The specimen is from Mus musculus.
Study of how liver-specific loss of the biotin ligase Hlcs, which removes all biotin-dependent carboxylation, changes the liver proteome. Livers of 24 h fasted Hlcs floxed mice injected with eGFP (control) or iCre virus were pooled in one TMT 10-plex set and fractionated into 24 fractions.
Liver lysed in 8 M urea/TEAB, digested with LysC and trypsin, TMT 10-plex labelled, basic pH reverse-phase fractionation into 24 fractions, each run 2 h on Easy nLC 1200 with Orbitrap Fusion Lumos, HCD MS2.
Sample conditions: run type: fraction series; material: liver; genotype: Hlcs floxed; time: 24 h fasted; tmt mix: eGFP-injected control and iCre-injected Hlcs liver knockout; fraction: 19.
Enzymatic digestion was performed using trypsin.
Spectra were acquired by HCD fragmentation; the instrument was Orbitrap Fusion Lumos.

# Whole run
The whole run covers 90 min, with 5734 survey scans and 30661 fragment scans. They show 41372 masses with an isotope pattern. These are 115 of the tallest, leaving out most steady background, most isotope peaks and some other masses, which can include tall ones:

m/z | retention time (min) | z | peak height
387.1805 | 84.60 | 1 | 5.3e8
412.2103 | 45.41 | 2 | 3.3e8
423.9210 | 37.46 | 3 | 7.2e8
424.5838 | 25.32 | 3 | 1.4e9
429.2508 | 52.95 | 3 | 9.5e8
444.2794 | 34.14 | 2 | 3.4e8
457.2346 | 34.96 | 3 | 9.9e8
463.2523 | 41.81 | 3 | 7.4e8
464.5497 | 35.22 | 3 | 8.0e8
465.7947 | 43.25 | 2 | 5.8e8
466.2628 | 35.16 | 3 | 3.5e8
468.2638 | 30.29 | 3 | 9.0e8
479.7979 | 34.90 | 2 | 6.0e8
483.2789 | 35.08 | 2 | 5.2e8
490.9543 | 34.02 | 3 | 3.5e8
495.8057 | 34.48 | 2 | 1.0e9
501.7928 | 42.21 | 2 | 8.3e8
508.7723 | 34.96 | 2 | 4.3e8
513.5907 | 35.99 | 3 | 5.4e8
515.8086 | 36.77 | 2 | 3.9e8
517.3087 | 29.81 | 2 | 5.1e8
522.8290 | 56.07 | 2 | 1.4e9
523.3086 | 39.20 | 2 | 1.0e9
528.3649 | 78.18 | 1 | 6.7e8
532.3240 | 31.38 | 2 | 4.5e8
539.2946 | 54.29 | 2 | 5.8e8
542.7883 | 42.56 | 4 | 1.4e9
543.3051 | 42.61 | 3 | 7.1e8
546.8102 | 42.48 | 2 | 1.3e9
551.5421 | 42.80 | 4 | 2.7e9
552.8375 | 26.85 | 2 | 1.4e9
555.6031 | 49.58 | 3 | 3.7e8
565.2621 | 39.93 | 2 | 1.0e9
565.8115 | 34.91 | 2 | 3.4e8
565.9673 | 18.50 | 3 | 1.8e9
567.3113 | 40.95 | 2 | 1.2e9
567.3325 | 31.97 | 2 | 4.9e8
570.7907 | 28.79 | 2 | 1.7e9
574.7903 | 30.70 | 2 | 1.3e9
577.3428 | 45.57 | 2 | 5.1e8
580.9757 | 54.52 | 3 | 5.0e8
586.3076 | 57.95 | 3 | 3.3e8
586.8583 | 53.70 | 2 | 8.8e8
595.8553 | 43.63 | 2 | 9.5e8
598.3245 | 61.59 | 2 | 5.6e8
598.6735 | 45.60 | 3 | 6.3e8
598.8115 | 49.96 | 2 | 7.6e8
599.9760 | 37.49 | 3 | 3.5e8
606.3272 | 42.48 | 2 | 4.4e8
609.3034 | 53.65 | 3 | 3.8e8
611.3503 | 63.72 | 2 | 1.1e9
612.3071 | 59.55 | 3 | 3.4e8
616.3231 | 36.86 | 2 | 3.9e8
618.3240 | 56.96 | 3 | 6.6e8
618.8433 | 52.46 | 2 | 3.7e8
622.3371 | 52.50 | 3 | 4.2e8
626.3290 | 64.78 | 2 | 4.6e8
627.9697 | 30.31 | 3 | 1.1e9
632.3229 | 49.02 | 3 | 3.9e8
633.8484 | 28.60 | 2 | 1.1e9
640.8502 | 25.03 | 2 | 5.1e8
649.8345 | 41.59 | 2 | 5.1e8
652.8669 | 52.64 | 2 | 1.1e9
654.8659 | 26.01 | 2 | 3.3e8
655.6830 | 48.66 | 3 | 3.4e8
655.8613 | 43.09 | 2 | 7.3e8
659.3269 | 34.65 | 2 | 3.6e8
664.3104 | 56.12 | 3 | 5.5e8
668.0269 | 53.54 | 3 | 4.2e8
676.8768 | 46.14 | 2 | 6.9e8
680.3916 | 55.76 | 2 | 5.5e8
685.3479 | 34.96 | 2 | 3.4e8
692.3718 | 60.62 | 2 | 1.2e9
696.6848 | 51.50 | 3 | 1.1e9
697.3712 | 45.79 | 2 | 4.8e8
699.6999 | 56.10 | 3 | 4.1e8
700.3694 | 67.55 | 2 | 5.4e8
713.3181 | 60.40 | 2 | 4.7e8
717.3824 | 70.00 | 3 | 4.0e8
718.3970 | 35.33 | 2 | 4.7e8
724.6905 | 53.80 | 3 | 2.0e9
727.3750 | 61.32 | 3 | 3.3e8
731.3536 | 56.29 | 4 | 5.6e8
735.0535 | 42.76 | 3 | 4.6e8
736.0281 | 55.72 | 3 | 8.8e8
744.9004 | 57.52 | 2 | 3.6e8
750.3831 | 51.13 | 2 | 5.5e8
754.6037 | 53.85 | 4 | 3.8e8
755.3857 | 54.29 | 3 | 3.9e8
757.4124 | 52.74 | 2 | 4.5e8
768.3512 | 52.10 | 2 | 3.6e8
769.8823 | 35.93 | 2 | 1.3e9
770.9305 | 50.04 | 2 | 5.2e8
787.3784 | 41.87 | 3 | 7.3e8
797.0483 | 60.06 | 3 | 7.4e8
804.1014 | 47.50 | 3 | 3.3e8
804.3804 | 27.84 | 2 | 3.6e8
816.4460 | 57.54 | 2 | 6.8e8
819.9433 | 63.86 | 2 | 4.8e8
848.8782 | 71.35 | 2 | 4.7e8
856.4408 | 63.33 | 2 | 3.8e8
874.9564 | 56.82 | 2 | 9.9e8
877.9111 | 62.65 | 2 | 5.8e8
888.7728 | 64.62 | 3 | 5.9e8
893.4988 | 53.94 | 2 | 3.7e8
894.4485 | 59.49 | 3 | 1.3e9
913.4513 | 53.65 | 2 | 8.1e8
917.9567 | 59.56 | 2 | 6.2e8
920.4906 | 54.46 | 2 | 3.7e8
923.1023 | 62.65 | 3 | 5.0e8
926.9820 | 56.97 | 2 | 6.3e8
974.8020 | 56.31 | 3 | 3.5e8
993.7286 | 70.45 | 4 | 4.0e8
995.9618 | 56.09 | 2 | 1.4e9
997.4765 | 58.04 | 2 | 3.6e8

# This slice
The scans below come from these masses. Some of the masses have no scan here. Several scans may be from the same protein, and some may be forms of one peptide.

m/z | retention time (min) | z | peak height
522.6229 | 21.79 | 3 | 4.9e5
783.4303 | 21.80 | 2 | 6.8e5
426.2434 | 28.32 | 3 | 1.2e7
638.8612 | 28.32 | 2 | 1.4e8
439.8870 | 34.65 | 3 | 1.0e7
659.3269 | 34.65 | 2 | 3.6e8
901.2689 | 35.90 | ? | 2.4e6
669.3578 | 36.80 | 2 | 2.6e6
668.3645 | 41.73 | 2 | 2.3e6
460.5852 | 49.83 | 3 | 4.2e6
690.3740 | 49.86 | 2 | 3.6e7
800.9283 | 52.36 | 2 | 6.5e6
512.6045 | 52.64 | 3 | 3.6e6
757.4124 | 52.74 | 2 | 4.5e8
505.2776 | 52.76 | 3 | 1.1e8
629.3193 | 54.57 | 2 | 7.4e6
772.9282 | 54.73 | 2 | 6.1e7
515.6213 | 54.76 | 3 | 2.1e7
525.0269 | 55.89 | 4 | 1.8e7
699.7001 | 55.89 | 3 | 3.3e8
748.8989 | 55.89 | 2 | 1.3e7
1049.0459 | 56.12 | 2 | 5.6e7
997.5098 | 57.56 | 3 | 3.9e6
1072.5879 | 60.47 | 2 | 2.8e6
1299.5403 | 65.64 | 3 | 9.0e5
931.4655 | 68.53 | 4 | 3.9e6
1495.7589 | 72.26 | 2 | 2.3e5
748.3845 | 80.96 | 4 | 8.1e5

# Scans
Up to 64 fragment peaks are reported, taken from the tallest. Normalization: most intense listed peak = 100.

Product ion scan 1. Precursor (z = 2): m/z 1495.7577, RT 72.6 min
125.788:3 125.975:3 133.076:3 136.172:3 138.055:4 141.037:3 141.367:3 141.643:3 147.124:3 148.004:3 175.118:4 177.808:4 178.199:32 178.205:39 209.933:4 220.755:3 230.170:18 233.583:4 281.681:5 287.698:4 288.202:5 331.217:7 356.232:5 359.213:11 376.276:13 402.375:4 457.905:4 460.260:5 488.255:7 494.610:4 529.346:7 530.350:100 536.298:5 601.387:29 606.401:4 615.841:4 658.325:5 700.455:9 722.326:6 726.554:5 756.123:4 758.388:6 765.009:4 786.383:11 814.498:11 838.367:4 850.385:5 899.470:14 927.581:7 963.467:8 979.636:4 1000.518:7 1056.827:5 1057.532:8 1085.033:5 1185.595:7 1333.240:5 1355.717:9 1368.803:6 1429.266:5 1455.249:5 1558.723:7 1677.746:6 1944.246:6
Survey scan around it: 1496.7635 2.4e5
Suggested sequence: [+229.1629]-EEM[+15.9949]SQLTGQNSGDVNVEINVAPGK[+229.1629], 99%
What each peak is: 376.276 y1+; 530.350 y3+; 601.387 y4+; 700.455 y5+; 814.498 y6+; 927.581 y7+; 1368.803 y11+; 359.213 b1+; 488.255 b2+; 722.326 b4+; 850.385 b5+; 963.467 b6+; 658.325 b4-CH4SO+; 786.383 b5-CH4SO+; 899.470 b6-CH4SO+; 1000.518 b7-CH4SO+; 1057.532 b8-CH4SO+; 1185.595 b9-CH4SO+; 1558.723 b13-CH4SO+; 331.217 a1+; 460.260 a2+; 230.170 intact tag

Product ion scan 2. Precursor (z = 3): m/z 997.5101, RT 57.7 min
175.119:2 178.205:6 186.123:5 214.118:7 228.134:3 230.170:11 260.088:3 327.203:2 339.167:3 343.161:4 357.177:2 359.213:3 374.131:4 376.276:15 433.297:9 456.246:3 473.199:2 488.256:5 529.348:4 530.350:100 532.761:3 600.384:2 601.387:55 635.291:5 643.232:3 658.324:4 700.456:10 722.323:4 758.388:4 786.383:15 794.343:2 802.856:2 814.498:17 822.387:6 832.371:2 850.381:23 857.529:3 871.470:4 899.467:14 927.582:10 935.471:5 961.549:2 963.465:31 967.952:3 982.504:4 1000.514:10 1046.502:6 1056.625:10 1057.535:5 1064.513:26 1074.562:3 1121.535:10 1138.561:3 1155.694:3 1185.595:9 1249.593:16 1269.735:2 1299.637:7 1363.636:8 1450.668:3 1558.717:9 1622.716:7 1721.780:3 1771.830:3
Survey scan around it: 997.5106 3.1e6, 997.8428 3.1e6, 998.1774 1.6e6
The same neutral mass as scan 1, at another charge, but 15 min earlier. Recurring here: scan 1's b5+, b6+, y1+, y3+, y4+, y5+, y6+ and y7+.
Suggested sequence: [+229.1629]-EEM[+15.9949]SQLTGQNSGDVNVEINVAPGK[+229.1629], 99%
What each peak is: 376.276 y1+; 433.297 y2+; 530.350 y3+; 601.387 y4+; 700.456 y5+; 814.498 y6+; 927.582 y7+; 1056.625 y8+; 1155.694 y9+; 1269.735 y10+; 871.470 y15++; 359.213 b1+; 488.256 b2+; 635.291 b3+; 722.323 b4+; 850.381 b5+; 963.465 b6+; 1064.513 b7+; 1121.535 b8+; 1249.593 b9+; 1363.636 b10+; 1450.668 b11+; 1622.716 b13+; 1721.780 b14+; 658.324 b4-CH4SO+; 786.383 b5-CH4SO+; 832.371 b5-H2O+; 899.467 b6-CH4SO+; 1000.514 b7-CH4SO+; 1046.502 b7-H2O+; 1057.535 b8-CH4SO+; 1185.595 b9-CH4SO+; 1299.637 b10-CH4SO+; 1558.717 b13-CH4SO+; 1771.830 b15-CH4SO+; 822.387 a5+; 935.471 a6+; 186.123 internal-VN-CO; 214.118 internal-VN; 228.134 internal-IN; 260.088 internal-SGD; 327.203 internal-INV; 339.167 internal-EIN-H2O; 343.161 internal-NVE; 357.177 internal-EIN; 374.131 internal-NSGD; 456.246 internal-NVEI; 230.170 intact tag

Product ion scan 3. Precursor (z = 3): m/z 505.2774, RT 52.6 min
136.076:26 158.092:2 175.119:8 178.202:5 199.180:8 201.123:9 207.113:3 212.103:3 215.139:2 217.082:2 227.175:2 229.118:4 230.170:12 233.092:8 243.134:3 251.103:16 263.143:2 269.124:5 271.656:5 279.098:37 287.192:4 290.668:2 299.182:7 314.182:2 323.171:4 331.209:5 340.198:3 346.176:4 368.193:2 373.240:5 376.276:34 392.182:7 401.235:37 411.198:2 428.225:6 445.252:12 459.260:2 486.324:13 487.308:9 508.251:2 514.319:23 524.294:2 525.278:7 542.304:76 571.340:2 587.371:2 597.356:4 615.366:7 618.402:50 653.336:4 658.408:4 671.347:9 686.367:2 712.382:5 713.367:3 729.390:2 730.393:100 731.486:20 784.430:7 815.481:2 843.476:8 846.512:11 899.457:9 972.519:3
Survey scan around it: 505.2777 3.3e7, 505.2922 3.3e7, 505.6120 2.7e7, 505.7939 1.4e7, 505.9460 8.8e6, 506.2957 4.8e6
Suggested sequence: [+229.1629]-GNLTDLEPNGVR, 99%
What each peak is: 175.119 y1+; 331.209 y3+; 445.252 y4+; 542.304 y5+; 271.656 y5++; 671.347 y6+; 784.430 y7+; 899.457 y8+; 287.192 b1+; 401.235 b2+; 514.319 b3+; 615.366 b4+; 730.393 b5+; 843.476 b6+; 972.519 b7+; 158.092 y1-NH3+; 314.182 y3-NH3+; 428.225 y4-NH3+; 525.278 y5-NH3+; 263.143 y5-NH3++; 653.336 y6-H2O+; 597.356 b4-H2O+; 712.382 b5-H2O+; 713.367 b5-NH3+; 373.240 a2+; 486.324 a3+; 587.371 a4+; 815.481 a6+; 201.123 internal-DL-CO; 212.103 internal-PN; 215.139 internal-LT; 217.082 internal-TD; 229.118 internal-DL; 243.134 internal-LE; 269.124 internal-PNG; 368.193 internal-PNGV; 230.170 intact tag

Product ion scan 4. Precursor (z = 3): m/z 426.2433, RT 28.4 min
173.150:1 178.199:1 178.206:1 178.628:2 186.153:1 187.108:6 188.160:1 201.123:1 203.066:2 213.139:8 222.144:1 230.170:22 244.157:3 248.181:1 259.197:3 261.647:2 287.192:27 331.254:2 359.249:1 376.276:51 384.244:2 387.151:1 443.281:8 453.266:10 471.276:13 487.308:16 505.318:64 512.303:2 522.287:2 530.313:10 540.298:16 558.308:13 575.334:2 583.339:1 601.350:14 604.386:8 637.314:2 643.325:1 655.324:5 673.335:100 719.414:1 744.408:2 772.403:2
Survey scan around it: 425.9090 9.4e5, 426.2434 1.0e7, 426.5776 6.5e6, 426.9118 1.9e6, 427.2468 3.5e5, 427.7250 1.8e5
Suggested sequence: [+229.1629]-GPSSDVEK[+229.1629], 99%
What each peak is: 376.276 y1+; 505.318 y2+; 604.386 y3+; 719.414 y4+; 287.192 b1+; 384.244 b2+; 471.276 b3+; 558.308 b4+; 673.335 b5+; 772.403 b6+; 359.249 y1-NH3+; 487.308 y2-H2O+; 244.157 y2-H2O++; 453.266 b3-H2O+; 540.298 b4-H2O+; 655.324 b5-H2O+; 259.197 a1+; 443.281 a3+; 530.313 a4+; 744.408 a6+; 203.066 internal-SD; 387.151 internal-PSSD; 230.170 intact tag

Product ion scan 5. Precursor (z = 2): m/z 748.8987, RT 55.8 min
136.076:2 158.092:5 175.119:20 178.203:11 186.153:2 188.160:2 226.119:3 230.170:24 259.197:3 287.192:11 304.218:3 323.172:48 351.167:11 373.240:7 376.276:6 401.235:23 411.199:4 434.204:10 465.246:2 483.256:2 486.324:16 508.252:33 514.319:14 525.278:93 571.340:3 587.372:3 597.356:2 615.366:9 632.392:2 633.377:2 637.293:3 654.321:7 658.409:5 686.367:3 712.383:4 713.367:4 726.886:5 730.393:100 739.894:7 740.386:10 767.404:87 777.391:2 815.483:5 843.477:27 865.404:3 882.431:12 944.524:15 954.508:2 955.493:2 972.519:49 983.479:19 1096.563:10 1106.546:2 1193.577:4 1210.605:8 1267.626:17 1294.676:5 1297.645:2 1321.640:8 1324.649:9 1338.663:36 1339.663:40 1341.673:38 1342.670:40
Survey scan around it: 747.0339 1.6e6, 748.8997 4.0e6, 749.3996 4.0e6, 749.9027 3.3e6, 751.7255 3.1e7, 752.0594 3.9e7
Against scan 3, the neutral mass is about 17.03 Da lighter. Recurring here: scan 3's b1+, b2+, b3+, b4+, b5+, b6+, b7+ and y1+. Moved by the same mass: scan 3's y5+ to 525.278, y6+ to 654.321, y7+ to 767.404, y8+ to 882.431.
Suggested sequence: [+229.1629]-GNLTDLEPN[-17.0265]GVR, 70%
What each peak is: 175.119 y1+; 525.278 y5+; 654.321 y6+; 767.404 y7+; 882.431 y8+; 983.479 y9+; 1096.563 y10+; 1210.605 y11+; 287.192 b1+; 401.235 b2+; 514.319 b3+; 615.366 b4+; 730.393 b5+; 843.477 b6+; 972.519 b7+; 158.092 y1-NH3+; 411.199 y4-NH3+; 508.252 y5-NH3+; 637.293 y6-NH3+; 865.404 y8-NH3+; 1193.577 y11-NH3+; 597.356 b4-H2O+; 712.383 b5-H2O+; 713.367 b5-NH3+; 954.508 b7-H2O+; 955.493 b7-NH3+; 259.197 a1+; 373.240 a2+; 486.324 a3+; 587.372 a4+; 815.483 a6+; 944.524 a7+; 739.894 precursor-H2O++; 740.386 precursor-NH3++; 351.167 internal-PN[-17.0265]GV; 230.170 intact tag

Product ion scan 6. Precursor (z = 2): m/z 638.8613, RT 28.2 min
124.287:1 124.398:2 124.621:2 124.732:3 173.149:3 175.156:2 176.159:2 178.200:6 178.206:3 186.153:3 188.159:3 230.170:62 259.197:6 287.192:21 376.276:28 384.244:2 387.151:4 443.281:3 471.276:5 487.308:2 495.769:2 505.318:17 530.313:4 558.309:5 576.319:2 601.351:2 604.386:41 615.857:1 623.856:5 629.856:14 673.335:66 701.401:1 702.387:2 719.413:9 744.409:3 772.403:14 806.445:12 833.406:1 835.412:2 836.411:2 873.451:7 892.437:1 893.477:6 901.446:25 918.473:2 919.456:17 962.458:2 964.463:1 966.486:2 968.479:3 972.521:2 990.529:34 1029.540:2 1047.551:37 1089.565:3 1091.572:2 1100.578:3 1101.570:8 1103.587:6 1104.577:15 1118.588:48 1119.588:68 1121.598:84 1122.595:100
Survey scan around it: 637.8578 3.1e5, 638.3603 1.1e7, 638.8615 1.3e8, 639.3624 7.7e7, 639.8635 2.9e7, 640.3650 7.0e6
Same neutral mass as scan 4, at another charge and at about the same time. Recurring here: scan 4's b3+, b4+, b5+, b6+, y1+, y2+, y3+ and y4+.
Suggested sequence: [+229.1629]-GPSSDVEK[+229.1629], 99%
What each peak is: 376.276 y1+; 505.318 y2+; 604.386 y3+; 719.413 y4+; 806.445 y5+; 893.477 y6+; 990.529 y7+; 495.769 y7++; 287.192 b1+; 384.244 b2+; 471.276 b3+; 558.309 b4+; 673.335 b5+; 772.403 b6+; 901.446 b7+; 487.308 y2-H2O+; 701.401 y4-H2O+; 702.387 y4-NH3+; 972.521 y7-H2O+; 259.197 a1+; 443.281 a3+; 530.313 a4+; 744.409 a6+; 873.451 a7+; 629.856 precursor-H2O++; 387.151 internal-PSSD; 230.170 intact tag

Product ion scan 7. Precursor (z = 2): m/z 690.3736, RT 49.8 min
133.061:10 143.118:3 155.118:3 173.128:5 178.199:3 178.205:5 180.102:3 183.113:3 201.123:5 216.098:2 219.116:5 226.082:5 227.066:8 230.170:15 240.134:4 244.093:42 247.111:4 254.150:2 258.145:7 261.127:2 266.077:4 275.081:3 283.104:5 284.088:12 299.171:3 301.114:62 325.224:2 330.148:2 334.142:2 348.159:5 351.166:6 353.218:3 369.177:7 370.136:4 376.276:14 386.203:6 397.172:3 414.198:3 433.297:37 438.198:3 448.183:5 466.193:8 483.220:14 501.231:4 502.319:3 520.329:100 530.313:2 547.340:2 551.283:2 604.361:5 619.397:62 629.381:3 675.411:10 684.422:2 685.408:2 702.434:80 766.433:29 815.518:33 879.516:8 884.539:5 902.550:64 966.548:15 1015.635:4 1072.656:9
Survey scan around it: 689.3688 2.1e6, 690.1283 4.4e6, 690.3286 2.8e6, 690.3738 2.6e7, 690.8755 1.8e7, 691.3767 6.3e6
Suggested sequence: DQGLSIM[+15.9949]VSGK[+229.1629], 99%
What each peak is: 376.276 y1+; 433.297 y2+; 520.329 y3+; 619.397 y4+; 766.433 y5+; 879.516 y6+; 966.548 y7+; 244.093 b2+; 301.114 b3+; 414.198 b4+; 501.231 b5+; 502.319 y3-H2O+; 702.434 y5-CH4SO+; 815.518 y6-CH4SO+; 902.550 y7-CH4SO+; 1015.635 y8-CH4SO+; 1072.656 y9-CH4SO+; 226.082 b2-H2O+; 227.066 b2-NH3+; 283.104 b3-H2O+; 284.088 b3-NH3+; 397.172 b4-NH3+; 483.220 b5-H2O+; 216.098 a2+; 386.203 a4+; 173.128 internal-LS-CO; 183.113 internal-LS-H2O; 201.123 internal-LS; 219.116 internal-M[+15.9949]V-CO; 240.134 internal-GLS-H2O; 247.111 internal-M[+15.9949]V; 258.145 internal-GLS; 261.127 internal-IM[+15.9949]; 299.171 internal-QGL; 330.148 internal-SIM[+15.9949]-H2O; 334.142 internal-M[+15.9949]VS; 348.159 internal-SIM[+15.9949]; 230.170 intact tag

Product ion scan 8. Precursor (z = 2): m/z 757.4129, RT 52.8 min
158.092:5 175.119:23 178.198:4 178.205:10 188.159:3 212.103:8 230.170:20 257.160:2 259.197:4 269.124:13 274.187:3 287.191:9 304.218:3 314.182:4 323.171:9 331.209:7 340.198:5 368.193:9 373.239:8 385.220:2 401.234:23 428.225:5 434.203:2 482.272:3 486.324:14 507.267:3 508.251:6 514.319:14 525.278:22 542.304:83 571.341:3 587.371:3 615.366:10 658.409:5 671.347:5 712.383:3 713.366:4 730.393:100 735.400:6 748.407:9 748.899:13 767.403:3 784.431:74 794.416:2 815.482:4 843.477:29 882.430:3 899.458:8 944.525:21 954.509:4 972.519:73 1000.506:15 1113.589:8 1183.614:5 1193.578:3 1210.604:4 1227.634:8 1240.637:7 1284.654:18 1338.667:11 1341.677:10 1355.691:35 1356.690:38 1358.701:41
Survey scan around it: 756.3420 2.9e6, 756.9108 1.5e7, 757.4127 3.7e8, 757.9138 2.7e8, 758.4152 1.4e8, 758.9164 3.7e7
Same neutral mass as scan 3, in a different charge state and at about the same time. Recurring here: that scan's b6+, b7+, y1+, y3+, y5+, y6+, y7+ and y8+.
Suggested sequence: [+229.1629]-GNLTDLEPNGVR, 99%
What each peak is: 175.119 y1+; 274.187 y2+; 331.209 y3+; 542.304 y5+; 671.347 y6+; 784.431 y7+; 899.458 y8+; 1000.506 y9+; 1113.589 y10+; 1227.634 y11+; 287.191 b1+; 401.234 b2+; 514.319 b3+; 615.366 b4+; 730.393 b5+; 843.477 b6+; 972.519 b7+; 1183.614 b9+; 1240.637 b10+; 158.092 y1-NH3+; 257.160 y2-NH3+; 314.182 y3-NH3+; 428.225 y4-NH3+; 525.278 y5-NH3+; 767.403 y7-NH3+; 882.430 y8-NH3+; 1210.604 y11-NH3+; 712.383 b5-H2O+; 713.366 b5-NH3+; 954.509 b7-H2O+; 259.197 a1+; 373.239 a2+; 486.324 a3+; 587.371 a4+; 815.482 a6+; 944.525 a7+; 748.407 precursor-H2O++; 748.899 precursor-NH3++; 212.103 internal-PN; 269.124 internal-PNG; 368.193 internal-PNGV; 230.170 intact tag

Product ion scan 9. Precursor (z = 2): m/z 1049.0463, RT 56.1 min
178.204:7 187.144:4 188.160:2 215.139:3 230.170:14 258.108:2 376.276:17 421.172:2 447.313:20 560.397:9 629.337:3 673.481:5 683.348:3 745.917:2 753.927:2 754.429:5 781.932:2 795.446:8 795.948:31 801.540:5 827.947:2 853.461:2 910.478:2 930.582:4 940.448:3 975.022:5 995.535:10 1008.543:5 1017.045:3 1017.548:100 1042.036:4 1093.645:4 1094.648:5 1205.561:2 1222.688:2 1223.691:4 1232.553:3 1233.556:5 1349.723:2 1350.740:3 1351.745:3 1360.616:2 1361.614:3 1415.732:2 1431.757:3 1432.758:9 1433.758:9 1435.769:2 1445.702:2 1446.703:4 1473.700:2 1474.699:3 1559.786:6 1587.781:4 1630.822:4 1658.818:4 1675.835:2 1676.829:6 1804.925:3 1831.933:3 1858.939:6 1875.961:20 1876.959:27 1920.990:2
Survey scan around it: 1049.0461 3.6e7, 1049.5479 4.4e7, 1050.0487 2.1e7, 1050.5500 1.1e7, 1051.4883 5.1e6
Suggested sequence: TLNDM[+15.9949]RQEYEQLIAK[+229.1629], 99%
What each peak is: 376.276 y1+; 447.313 y2+; 560.397 y3+; 673.481 y4+; 801.540 y5+; 930.582 y6+; 1093.645 y7+; 1222.688 y8+; 1350.740 y9+; 753.927 y10++; 215.139 b2+; 683.348 b6-CH4SO+; 940.448 b8-CH4SO+; 1232.553 b10-CH4SO+; 1360.616 b11-CH4SO+; 1473.700 b12-CH4SO+; 187.144 a2+; 1017.045 precursor-CH4SO++; 230.170 intact tag; 1351.745 y9+ M+1

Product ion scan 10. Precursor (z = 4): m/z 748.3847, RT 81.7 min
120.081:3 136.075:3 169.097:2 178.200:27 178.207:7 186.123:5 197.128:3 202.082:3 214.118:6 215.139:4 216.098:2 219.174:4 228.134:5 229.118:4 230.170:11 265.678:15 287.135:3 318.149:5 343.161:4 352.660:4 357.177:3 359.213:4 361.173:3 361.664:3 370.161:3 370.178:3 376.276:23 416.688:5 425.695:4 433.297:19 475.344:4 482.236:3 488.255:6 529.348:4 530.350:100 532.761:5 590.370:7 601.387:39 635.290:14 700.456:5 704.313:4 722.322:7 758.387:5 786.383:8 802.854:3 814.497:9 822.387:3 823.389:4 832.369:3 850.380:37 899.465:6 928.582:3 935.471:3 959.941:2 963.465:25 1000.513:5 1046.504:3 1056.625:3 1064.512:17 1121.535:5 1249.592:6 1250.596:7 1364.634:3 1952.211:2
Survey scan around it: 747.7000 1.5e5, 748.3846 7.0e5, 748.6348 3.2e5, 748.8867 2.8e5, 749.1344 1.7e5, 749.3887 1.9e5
The same neutral mass as scan 2, at another charge, but 24 min later. The peaks in common include scan 2's b9+, y1+, y2+, y3+, y4+, y5+, y6+ and y8+.
Suggested sequence: [+229.1629]-EEM[+15.9949]SQLTGQNSGDVNVEINVAPGK[+229.1629], 99%
What each peak is: 376.276 y1+; 433.297 y2+; 530.350 y3+; 265.678 y3++; 601.387 y4+; 700.456 y5+; 814.497 y6+; 1056.625 y8+; 359.213 b1+; 488.255 b2+; 635.290 b3+; 722.322 b4+; 850.380 b5+; 963.465 b6+; 1064.512 b7+; 1121.535 b8+; 1249.592 b9+; 704.313 b4-H2O+; 786.383 b5-CH4SO+; 832.369 b5-H2O+; 899.465 b6-CH4SO+; 1000.513 b7-CH4SO+; 1046.504 b7-H2O+; 822.387 a5+; 935.471 a6+; 169.097 internal-AP; 186.123 internal-VN-CO; 197.128 internal-LT-H2O; 202.082 internal-NS; 214.118 internal-VN; 215.139 internal-LT; 216.098 internal-SQ; 228.134 internal-IN; 229.118 internal-VE; 287.135 internal-TGQ; 343.161 internal-NVE; 357.177 internal-EIN; 230.170 intact tag; 823.389 a5+ M+1; 1250.596 b9+ M+1

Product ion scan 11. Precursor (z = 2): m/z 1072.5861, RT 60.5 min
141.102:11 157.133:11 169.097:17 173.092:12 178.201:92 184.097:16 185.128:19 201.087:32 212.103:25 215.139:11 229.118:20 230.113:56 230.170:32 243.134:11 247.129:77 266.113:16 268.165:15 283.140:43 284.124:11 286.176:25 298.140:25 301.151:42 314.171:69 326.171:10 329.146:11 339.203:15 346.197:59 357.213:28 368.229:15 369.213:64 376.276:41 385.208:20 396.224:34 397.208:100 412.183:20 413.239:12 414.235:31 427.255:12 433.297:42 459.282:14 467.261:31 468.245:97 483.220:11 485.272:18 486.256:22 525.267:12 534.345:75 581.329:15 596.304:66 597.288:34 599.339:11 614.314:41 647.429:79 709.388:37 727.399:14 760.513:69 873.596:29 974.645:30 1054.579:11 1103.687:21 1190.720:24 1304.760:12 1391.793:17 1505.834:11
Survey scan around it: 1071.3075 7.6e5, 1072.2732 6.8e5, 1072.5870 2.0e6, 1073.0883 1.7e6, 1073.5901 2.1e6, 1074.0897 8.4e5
Suggested sequence: IDLPAENSNSETIIITGK[+229.1629], 99%
What each peak is: 376.276 y1+; 433.297 y2+; 534.345 y3+; 647.429 y4+; 760.513 y5+; 873.596 y6+; 974.645 y7+; 1103.687 y8+; 1190.720 y9+; 1304.760 y10+; 1391.793 y11+; 1505.834 y12+; 229.118 b2+; 298.140 internal-PAE; 326.171 internal-DLP; 397.208 internal-DLPA; 412.183 internal-PAEN; 230.170 intact tag

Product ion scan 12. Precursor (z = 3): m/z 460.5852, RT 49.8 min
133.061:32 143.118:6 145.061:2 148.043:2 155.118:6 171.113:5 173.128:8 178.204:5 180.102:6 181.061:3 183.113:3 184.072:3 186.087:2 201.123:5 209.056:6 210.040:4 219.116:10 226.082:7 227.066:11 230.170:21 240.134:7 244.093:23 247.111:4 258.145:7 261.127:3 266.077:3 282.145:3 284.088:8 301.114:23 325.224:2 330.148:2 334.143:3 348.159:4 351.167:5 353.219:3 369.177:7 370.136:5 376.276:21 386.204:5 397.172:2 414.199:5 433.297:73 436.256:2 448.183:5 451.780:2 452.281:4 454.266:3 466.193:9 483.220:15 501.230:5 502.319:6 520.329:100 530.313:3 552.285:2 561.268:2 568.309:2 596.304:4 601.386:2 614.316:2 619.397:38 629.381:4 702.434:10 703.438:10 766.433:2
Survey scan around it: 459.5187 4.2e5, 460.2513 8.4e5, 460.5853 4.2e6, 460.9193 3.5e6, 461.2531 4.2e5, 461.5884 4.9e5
Same neutral mass as scan 7, in a different charge state and at about the same time. Recurring here: that scan's b3+, b4+, b5+, y1+, y2+, y3+, y4+ and y5+.
Suggested sequence: DQGLSIM[+15.9949]VSGK[+229.1629], 99%
What each peak is: 376.276 y1+; 433.297 y2+; 520.329 y3+; 619.397 y4+; 766.433 y5+; 244.093 b2+; 301.114 b3+; 414.199 b4+; 501.230 b5+; 614.316 b6+; 502.319 y3-H2O+; 601.386 y4-H2O+; 702.434 y5-CH4SO+; 226.082 b2-H2O+; 227.066 b2-NH3+; 284.088 b3-NH3+; 397.172 b4-NH3+; 483.220 b5-H2O+; 596.304 b6-H2O+; 386.204 a4+; 143.118 internal-GL-CO; 145.061 internal-SG; 171.113 internal-GL; 173.128 internal-LS-CO; 183.113 internal-LS-H2O; 186.087 internal-QG; 201.123 internal-LS; 219.116 internal-M[+15.9949]V-CO; 240.134 internal-GLS-H2O; 247.111 internal-M[+15.9949]V; 258.145 internal-GLS; 261.127 internal-IM[+15.9949]; 330.148 internal-SIM[+15.9949]-H2O; 334.143 internal-M[+15.9949]VS; 348.159 internal-SIM[+15.9949]; 230.170 intact tag

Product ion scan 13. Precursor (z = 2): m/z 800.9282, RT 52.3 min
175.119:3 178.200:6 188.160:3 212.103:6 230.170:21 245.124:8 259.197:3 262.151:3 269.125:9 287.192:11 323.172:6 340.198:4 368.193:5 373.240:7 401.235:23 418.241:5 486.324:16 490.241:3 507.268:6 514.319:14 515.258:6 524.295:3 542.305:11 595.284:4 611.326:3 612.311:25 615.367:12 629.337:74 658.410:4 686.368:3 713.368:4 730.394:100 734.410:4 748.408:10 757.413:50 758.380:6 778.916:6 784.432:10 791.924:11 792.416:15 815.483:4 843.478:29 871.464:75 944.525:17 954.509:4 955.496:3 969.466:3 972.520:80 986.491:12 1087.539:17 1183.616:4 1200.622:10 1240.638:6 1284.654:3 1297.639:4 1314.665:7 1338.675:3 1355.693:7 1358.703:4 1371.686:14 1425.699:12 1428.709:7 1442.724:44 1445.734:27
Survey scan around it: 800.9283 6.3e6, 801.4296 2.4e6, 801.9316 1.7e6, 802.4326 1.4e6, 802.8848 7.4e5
Against scan 8, this peptide measures about 87.03 Da heavier. Shared peaks include scan 8's b2+, b3+, b4+, b5+, b6+, b7+, b9+ and b10+. Moved by the same mass: that scan's y1+ to 262.151 (y2+ here), y3+ to 418.241 (y4+ here), y5+ to 629.337 (y6+ here), y6+ to 758.380 (y7+ here), y7+ to 871.464 (y8+ here).
Suggested sequence: [+229.1629]-GNLTDLEPNGVRS, 99%
What each peak is: 262.151 y2+; 418.241 y4+; 629.337 y6+; 758.380 y7+; 871.464 y8+; 986.491 y9+; 1087.539 y10+; 1200.622 y11+; 1314.665 y12+; 287.192 b1+; 401.235 b2+; 514.319 b3+; 615.367 b4+; 730.394 b5+; 843.478 b6+; 972.520 b7+; 1183.616 b9+; 1240.638 b10+; 748.408 b12++; 245.124 y2-NH3+; 515.258 y5-NH3+; 611.326 y6-H2O+; 612.311 y6-NH3+; 969.466 y9-NH3+; 1297.639 y12-NH3+; 713.368 b5-NH3+; 954.509 b7-H2O+; 955.496 b7-NH3+; 259.197 a1+; 373.240 a2+; 486.324 a3+; 815.483 a6+; 944.525 a7+; 791.924 precursor-H2O++; 792.416 precursor-NH3++; 212.103 internal-PN; 269.125 internal-PNG; 368.193 internal-PNGV; 524.295 internal-PNGVR; 230.170 intact tag

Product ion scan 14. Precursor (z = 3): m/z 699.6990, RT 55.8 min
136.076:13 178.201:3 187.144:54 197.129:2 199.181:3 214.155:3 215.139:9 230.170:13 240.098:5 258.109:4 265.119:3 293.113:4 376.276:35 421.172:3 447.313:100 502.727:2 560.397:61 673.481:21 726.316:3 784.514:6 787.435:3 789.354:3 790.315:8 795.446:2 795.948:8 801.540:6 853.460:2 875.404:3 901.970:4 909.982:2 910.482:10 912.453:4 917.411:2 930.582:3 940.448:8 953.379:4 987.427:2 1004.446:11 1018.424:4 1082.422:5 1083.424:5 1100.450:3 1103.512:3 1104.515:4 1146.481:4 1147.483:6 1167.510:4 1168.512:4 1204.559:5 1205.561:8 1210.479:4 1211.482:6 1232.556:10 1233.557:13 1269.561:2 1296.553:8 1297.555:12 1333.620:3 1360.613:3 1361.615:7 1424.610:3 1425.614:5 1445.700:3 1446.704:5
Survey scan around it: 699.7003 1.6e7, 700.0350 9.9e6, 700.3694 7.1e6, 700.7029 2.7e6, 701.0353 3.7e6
Same neutral mass as scan 9, in a different charge state and at about the same time. Recurring here: that scan's b2+, y1+, y2+, y3+, y4+, y5+ and y6+.
Suggested sequence: TLNDM[+15.9949]RQEYEQLIAK[+229.1629], 99%
What each peak is: 376.276 y1+; 447.313 y2+; 560.397 y3+; 673.481 y4+; 801.540 y5+; 930.582 y6+; 215.139 b2+; 875.404 b7+; 1004.446 b8+; 502.727 b8++; 1167.510 b9+; 1296.553 b10+; 1424.610 b11+; 784.514 y5-NH3+; 197.129 b2-H2O+; 940.448 b8-CH4SO+; 987.427 b8-NH3+; 1103.512 b9-CH4SO+; 1232.556 b10-CH4SO+; 1360.613 b11-CH4SO+; 187.144 a2+; 240.098 internal-QE-H2O; 258.109 internal-QE; 265.119 internal-EY-CO; 293.113 internal-EY; 421.172 internal-QEY; 136.076 imm(Y); 230.170 intact tag; 1104.515 b9-CH4SO+ M+1; 1168.512 b9+ M+1; 1233.557 b10-CH4SO+ M+1; 1297.555 b10+ M+1

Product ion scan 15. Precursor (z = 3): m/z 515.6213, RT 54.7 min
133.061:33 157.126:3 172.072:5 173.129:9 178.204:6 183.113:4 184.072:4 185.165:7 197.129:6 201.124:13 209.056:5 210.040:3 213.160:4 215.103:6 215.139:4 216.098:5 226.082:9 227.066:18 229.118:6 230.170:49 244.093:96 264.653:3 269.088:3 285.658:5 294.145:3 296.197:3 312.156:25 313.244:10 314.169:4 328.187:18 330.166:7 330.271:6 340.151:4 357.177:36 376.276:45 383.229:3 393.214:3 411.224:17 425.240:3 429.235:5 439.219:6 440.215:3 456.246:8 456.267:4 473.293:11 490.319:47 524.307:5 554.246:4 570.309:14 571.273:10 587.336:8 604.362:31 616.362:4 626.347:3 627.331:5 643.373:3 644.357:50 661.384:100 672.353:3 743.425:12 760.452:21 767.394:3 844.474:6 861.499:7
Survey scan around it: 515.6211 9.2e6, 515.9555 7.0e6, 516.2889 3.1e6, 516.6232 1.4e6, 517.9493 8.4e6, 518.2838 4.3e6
Suggested sequence: DQIVDLTVGNNK[+229.1629], 99%
What each peak is: 376.276 y1+; 490.319 y2+; 604.362 y3+; 661.384 y4+; 760.452 y5+; 861.499 y6+; 244.093 b2+; 357.177 b3+; 456.246 b4+; 571.273 b5+; 473.293 y2-NH3+; 587.336 y3-NH3+; 643.373 y4-H2O+; 644.357 y4-NH3+; 743.425 y5-NH3+; 844.474 y6-NH3+; 226.082 b2-H2O+; 227.066 b2-NH3+; 340.151 b3-NH3+; 439.219 b4-NH3+; 554.246 b5-NH3+; 767.394 b7-H2O+; 216.098 a2+; 172.072 internal-GN; 173.129 internal-TV-CO; 183.113 internal-TV-H2O; 185.165 internal-IV-CO; 197.129 internal-LT-H2O; 201.124 internal-TV; 213.160 internal-IV; 215.103 internal-VD; 215.139 internal-LT; 229.118 internal-DL; 312.156 internal-DLT-H2O; 328.187 internal-IVD; 330.166 internal-DLT; 429.235 internal-VDLT; 230.170 intact tag

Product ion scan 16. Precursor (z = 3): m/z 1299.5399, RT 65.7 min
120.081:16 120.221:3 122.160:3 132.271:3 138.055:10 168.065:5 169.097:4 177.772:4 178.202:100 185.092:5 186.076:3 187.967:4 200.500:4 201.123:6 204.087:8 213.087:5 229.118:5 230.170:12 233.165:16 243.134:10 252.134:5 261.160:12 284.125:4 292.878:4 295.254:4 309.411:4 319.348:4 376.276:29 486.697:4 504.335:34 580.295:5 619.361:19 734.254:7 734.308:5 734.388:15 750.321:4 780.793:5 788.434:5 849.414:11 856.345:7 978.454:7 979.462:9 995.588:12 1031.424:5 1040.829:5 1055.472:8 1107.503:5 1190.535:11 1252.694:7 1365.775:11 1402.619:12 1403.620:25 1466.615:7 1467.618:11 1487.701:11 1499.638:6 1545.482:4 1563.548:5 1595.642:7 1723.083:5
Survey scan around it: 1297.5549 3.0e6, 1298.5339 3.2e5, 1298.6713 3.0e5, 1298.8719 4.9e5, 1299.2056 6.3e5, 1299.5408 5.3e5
Suggested sequence: no reliable match

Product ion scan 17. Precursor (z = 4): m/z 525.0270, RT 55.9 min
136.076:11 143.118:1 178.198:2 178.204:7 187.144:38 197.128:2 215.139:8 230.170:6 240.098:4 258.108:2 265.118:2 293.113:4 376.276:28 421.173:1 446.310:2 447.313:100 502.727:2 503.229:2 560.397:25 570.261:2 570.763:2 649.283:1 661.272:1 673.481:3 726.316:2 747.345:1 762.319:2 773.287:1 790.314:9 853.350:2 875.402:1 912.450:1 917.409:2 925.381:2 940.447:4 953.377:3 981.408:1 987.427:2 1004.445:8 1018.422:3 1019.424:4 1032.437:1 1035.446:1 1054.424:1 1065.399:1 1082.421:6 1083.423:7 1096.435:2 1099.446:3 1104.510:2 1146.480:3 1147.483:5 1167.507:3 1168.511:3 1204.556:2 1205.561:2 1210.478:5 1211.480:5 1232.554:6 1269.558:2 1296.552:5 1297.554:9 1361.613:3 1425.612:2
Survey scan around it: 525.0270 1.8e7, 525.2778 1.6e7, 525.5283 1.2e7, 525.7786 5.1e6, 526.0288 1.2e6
Same neutral mass as scan 9, in a different charge state and at about the same time. Shared peaks include that scan's b2+, y1+, y2+, y3+ and y4+.
Suggested sequence: TLNDM[+15.9949]RQEYEQLIAK[+229.1629], 99%
What each peak is: 376.276 y1+; 447.313 y2+; 560.397 y3+; 673.481 y4+; 215.139 b2+; 747.345 b6+; 875.402 b7+; 1004.445 b8+; 502.727 b8++; 1167.507 b9+; 1296.552 b10+; 197.128 b2-H2O+; 940.447 b8-CH4SO+; 987.427 b8-NH3+; 1232.554 b10-CH4SO+; 187.144 a2+; 240.098 internal-QE-H2O; 258.108 internal-QE; 265.118 internal-EY-CO; 293.113 internal-EY; 421.173 internal-QEY; 136.076 imm(Y); 230.170 intact tag; 503.229 b8++ M+1; 1168.511 b9+ M+1

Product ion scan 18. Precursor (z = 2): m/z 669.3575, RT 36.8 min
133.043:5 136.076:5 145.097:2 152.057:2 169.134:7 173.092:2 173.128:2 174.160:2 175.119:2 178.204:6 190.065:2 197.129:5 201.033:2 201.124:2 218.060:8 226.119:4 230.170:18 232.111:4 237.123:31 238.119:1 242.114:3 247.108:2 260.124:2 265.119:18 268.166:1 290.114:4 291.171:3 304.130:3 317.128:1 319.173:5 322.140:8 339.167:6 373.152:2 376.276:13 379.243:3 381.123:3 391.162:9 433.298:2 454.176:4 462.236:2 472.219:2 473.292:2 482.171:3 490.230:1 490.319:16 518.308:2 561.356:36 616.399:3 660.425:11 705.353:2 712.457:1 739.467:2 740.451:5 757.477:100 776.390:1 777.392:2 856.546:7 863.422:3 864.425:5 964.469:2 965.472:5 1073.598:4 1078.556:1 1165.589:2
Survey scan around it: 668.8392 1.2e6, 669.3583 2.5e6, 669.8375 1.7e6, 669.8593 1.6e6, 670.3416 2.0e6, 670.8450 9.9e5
Suggested sequence: TYGC[+57.0215]VPVANK[+229.1629], 99%
What each peak is: 376.276 y1+; 490.319 y2+; 561.356 y3+; 660.425 y4+; 757.477 y5+; 379.243 y5++; 856.546 y6+; 1073.598 y8+; 265.119 b2+; 322.140 b3+; 482.171 b4+; 473.292 y2-NH3+; 740.451 y5-NH3+; 247.108 b2-H2O+; 304.130 b3-H2O+; 237.123 a2+; 454.176 a4+; 169.134 internal-VP-CO; 190.065 internal-GC[+57.0215]-CO; 197.129 internal-VP; 218.060 internal-GC[+57.0215]; 268.166 internal-PVA; 317.128 internal-GC[+57.0215]V; 381.123 internal-YGC[+57.0215]; 133.043 imm(C(cam)); 136.076 imm(Y); 230.170 intact tag

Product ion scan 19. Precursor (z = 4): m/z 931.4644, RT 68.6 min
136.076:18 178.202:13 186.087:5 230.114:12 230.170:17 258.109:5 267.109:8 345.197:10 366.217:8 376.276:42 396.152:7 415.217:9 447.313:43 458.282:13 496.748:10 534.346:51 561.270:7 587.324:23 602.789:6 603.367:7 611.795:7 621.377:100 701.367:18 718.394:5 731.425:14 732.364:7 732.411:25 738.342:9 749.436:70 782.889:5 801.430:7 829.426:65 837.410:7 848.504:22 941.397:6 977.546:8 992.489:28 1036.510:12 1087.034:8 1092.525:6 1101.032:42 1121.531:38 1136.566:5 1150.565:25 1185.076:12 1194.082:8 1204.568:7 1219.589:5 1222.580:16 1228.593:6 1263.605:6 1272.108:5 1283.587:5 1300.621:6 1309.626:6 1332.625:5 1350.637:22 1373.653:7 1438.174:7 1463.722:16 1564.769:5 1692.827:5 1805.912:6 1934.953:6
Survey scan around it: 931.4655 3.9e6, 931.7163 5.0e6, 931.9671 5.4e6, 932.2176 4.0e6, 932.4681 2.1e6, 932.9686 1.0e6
Suggested sequence: [+229.1629]-DIENQYETQITQIEHEVSSSGQEVQSSAK[+229.1629], 99%
What each peak is: 376.276 y1+; 447.313 y2+; 534.346 y3+; 621.377 y4+; 749.436 y5+; 848.504 y6+; 977.546 y7+; 345.197 b1+; 458.282 b2+; 587.324 b3+; 701.367 b4+; 829.426 b5+; 992.489 b6+; 1121.531 b7+; 1222.580 b8+; 1350.637 b9+; 1463.722 b10+; 1564.769 b11+; 1692.827 b12+; 1805.912 b13+; 1934.953 b14+; 1036.510 b15++; 1101.032 b16++; 1150.565 b17++; 1194.082 b18++; 1309.626 b21++; 1373.653 b22++; 1438.174 b23++; 603.367 y4-H2O+; 731.425 y5-H2O+; 732.411 y5-NH3+; 366.217 y5-H2O++; 1204.568 b8-H2O+; 1332.625 b9-H2O+; 1092.525 b16-NH3++; 1185.076 b18-H2O++; 1228.593 b19-H2O++; 1272.108 b20-H2O++; 1300.621 b21-H2O++; 801.430 a5+; 186.087 internal-GQ; 230.114 internal-TQ; 258.109 internal-QE; 267.109 internal-EH; 396.152 internal-EHE; 136.076 imm(Y); 230.170 intact tag

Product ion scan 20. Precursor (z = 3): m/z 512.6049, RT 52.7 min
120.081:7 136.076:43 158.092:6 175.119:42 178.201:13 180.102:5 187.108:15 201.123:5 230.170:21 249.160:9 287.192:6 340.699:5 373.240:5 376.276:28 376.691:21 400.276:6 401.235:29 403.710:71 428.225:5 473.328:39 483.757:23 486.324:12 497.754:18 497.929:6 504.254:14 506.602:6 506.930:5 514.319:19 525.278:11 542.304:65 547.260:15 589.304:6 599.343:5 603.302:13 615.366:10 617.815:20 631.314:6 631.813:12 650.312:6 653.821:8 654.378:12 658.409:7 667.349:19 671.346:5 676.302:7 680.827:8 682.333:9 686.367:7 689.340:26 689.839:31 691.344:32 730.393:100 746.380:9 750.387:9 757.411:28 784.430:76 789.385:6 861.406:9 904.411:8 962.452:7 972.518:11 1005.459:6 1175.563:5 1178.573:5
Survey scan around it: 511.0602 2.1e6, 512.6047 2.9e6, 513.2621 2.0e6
Compared with scan 8, this peptide measures about 21.98 Da heavier. The peaks in common include scan 8's b1+, b2+, b3+, b4+, y1+, y5+, y6+ and y7+.
Suggested sequence: [+229.1629]-GNLTDLEPNGVR and a sodium ion in place of a proton (+21.982 Da), position not fixed by the fragments, 90%
What each peak is: 175.119 y1+; 542.304 y5+; 671.346 y6+; 784.430 y7+; 287.192 b1+; 401.235 b2+; 514.319 b3+; 615.366 b4+; 158.092 y1-NH3+; 428.225 y4-NH3+; 525.278 y5-NH3+; 904.411 y8-NH3+; 1005.459 y9-NH3+; 373.240 a2+; 486.324 a3+; 506.602 precursor-H2O+++; 506.930 precursor-NH3+++; 230.170 intact tag

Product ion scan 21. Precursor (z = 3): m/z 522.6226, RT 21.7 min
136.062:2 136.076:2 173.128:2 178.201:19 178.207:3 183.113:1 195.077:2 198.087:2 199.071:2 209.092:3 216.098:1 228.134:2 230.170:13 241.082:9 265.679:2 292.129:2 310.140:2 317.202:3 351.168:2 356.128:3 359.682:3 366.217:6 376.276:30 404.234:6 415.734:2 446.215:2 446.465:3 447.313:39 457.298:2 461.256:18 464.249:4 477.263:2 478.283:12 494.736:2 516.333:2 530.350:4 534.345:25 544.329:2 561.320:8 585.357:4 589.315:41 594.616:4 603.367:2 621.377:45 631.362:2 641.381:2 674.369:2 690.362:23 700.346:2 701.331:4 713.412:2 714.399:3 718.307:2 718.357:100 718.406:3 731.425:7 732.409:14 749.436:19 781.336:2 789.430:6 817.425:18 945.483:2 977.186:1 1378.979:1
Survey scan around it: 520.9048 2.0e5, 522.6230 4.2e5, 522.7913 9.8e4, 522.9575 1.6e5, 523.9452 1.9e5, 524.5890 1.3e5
Relative to scan 19, the neutral mass is about 2156.98 Da lighter. The peaks in common include that scan's y1+, y2+, y3+, y4+ and y5+.
Suggested sequence: [+229.1629]-SSGQEVQSSAK[+229.1629], 99%
What each peak is: 376.276 y1+; 447.313 y2+; 534.345 y3+; 621.377 y4+; 749.436 y5+; 317.202 b1+; 404.234 b2+; 461.256 b3+; 589.315 b4+; 718.357 b5+; 817.425 b6+; 945.483 b7+; 516.333 y3-H2O+; 603.367 y4-H2O+; 731.425 y5-H2O+; 732.409 y5-NH3+; 366.217 y5-H2O++; 700.346 b5-H2O+; 701.331 b5-NH3+; 561.320 a4+; 690.362 a5+; 789.430 a6+; 198.087 internal-QS-H2O; 216.098 internal-QS; 228.134 internal-VQ; 230.170 intact tag

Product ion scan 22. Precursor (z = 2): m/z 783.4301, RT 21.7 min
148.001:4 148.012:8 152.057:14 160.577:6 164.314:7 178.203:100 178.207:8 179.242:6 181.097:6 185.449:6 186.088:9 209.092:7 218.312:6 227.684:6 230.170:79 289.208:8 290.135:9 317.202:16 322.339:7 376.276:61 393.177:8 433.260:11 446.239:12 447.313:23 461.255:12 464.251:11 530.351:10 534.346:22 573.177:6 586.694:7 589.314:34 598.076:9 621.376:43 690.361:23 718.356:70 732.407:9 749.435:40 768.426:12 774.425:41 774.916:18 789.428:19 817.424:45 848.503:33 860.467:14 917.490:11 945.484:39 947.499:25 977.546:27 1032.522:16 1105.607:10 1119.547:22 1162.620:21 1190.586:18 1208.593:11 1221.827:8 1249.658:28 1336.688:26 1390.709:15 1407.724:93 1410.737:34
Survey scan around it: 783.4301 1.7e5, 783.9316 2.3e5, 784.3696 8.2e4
The same neutral mass as scan 21, in a different charge state and at about the same time. Shared peaks include that scan's b5+, b6+, b7+, y1+, y2+, y3+, y4+ and y5+.
Suggested sequence: [+229.1629]-SSGQEVQSSAK[+229.1629], 99%
What each peak is: 376.276 y1+; 447.313 y2+; 534.346 y3+; 621.376 y4+; 749.435 y5+; 848.503 y6+; 977.546 y7+; 1105.607 y8+; 1162.620 y9+; 1249.658 y10+; 317.202 b1+; 461.255 b3+; 589.314 b4+; 718.356 b5+; 817.424 b6+; 945.484 b7+; 1032.522 b8+; 1119.547 b9+; 1190.586 b10+; 732.407 y5-NH3+; 289.208 a1+; 433.260 a3+; 690.361 a5+; 789.428 a6+; 917.490 a7+; 774.425 precursor-H2O++; 774.916 precursor-NH3++; 186.088 internal-GQ; 230.170 intact tag

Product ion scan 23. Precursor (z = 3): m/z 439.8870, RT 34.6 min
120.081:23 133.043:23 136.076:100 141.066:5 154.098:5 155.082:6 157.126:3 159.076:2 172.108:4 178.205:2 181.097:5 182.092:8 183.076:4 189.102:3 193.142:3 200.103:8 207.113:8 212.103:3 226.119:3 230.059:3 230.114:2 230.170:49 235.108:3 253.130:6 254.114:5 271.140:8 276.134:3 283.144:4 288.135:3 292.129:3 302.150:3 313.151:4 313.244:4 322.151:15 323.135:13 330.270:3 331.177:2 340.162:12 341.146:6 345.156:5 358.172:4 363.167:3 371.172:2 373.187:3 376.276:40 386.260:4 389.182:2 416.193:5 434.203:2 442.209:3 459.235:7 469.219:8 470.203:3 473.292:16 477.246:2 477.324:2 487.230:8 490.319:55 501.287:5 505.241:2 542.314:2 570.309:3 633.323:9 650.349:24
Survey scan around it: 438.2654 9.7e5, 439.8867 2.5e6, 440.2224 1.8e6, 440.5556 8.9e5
Suggested sequence: QAASFYC[+57.0215]NK[+229.1629], 99%
What each peak is: 376.276 y1+; 490.319 y2+; 650.349 y3+; 200.103 b2+; 271.140 b3+; 358.172 b4+; 505.241 b5+; 473.292 y2-NH3+; 633.323 y3-NH3+; 182.092 b2-H2O+; 183.076 b2-NH3+; 253.130 b3-H2O+; 254.114 b3-NH3+; 340.162 b4-H2O+; 341.146 b4-NH3+; 487.230 b5-H2O+; 172.108 a2+; 477.246 a5+; 141.066 internal-AS-H2O; 159.076 internal-AS; 207.113 internal-SF-CO; 212.103 internal-AAS-H2O; 230.114 internal-AAS; 235.108 internal-SF; 120.081 imm(F); 133.043 imm(C(cam)); 136.076 imm(Y); 230.170 intact tag

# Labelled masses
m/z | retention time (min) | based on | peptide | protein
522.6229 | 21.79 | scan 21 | [+229.1629]-SSGQEVQSSAK[+229.1629] | KRT9 of Homo sapiens (or a close relative), a contaminant
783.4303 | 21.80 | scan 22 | [+229.1629]-SSGQEVQSSAK[+229.1629] | KRT9 of Homo sapiens (or a close relative), a contaminant
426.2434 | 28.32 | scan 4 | [+229.1629]-GPSSDVEK[+229.1629] | Hdlbp
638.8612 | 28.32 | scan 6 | [+229.1629]-GPSSDVEK[+229.1629] | Hdlbp
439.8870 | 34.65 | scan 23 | QAASFYC[+57.0215]NK[+229.1629] | Hpd
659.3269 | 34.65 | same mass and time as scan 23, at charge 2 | QAASFYC[+57.0215]NK[+229.1629] | Hpd
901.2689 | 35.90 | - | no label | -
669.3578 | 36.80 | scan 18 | TYGC[+57.0215]VPVANK[+229.1629] | Spag7
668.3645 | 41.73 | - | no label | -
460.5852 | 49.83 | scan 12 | DQGLSIM[+15.9949]VSGK[+229.1629] | Hdlbp
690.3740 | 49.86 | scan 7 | DQGLSIM[+15.9949]VSGK[+229.1629] | Hdlbp
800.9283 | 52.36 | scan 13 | [+229.1629]-GNLTDLEPNGVRS | Hpd
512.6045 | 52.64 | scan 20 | [+229.1629]-GNLTDLEPNGVR plus a sodium ion in place of a proton (+21.982 Da), site not determined | Hpd
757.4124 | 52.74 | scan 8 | [+229.1629]-GNLTDLEPNGVR | Hpd
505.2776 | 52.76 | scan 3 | [+229.1629]-GNLTDLEPNGVR | Hpd
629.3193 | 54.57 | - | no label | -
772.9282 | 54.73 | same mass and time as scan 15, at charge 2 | DQIVDLTVGNNK[+229.1629] | KRT9 of Homo sapiens (or a close relative), a contaminant
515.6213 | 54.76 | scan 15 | DQIVDLTVGNNK[+229.1629] | KRT9 of Homo sapiens (or a close relative), a contaminant
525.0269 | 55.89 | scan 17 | TLNDM[+15.9949]RQEYEQLIAK[+229.1629] | KRT9 of Homo sapiens (or a close relative), a contaminant
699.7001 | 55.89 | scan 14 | TLNDM[+15.9949]RQEYEQLIAK[+229.1629] | KRT9 of Homo sapiens (or a close relative), a contaminant
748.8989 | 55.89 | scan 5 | [+229.1629]-GNLTDLEPN[-17.0265]GVR (uncertain) | Hpd, if the peptide is right
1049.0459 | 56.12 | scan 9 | TLNDM[+15.9949]RQEYEQLIAK[+229.1629] | KRT9 of Homo sapiens (or a close relative), a contaminant
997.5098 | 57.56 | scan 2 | [+229.1629]-EEM[+15.9949]SQLTGQNSGDVNVEINVAPGK[+229.1629] | KRT9 of Homo sapiens (or a close relative), a contaminant
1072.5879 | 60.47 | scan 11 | IDLPAENSNSETIIITGK[+229.1629] | Hdlbp
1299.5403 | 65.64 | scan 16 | no label | -
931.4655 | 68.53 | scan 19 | [+229.1629]-DIENQYETQITQIEHEVSSSGQEVQSSAK[+229.1629] | KRT9 of Homo sapiens (or a close relative), a contaminant
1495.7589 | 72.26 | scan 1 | [+229.1629]-EEM[+15.9949]SQLTGQNSGDVNVEINVAPGK[+229.1629] | KRT9 of Homo sapiens (or a close relative), a contaminant
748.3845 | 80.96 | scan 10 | [+229.1629]-EEM[+15.9949]SQLTGQNSGDVNVEINVAPGK[+229.1629] | KRT9 of Homo sapiens (or a close relative), a contaminant

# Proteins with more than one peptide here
- Scans 1, 2, 9, 10, 14, 15, 17, 19, 21 and 22: 5 peptides of Keratin, type I cytoskeletal 9 (KRT9, P35527, Homo sapiens), a common contaminant. These scans cover residues 213-224, 294-317, 322-336 and 340-368 of its 623 residues.
- Scans 3, 8, 13, 20 and 23: 3 peptides of 4-hydroxyphenylpyruvate dioxygenase (Hpd, P49429). These scans cover residues 31-39 and 379-391 of its 393 residues. Scan 5 may belong here too.
- Scans 4, 6, 7, 11 and 12: 3 peptides of Vigilin (Hdlbp, Q8VDJ3). These scans cover residues 122-132, 615-632 and 704-711 of its 1268 residues.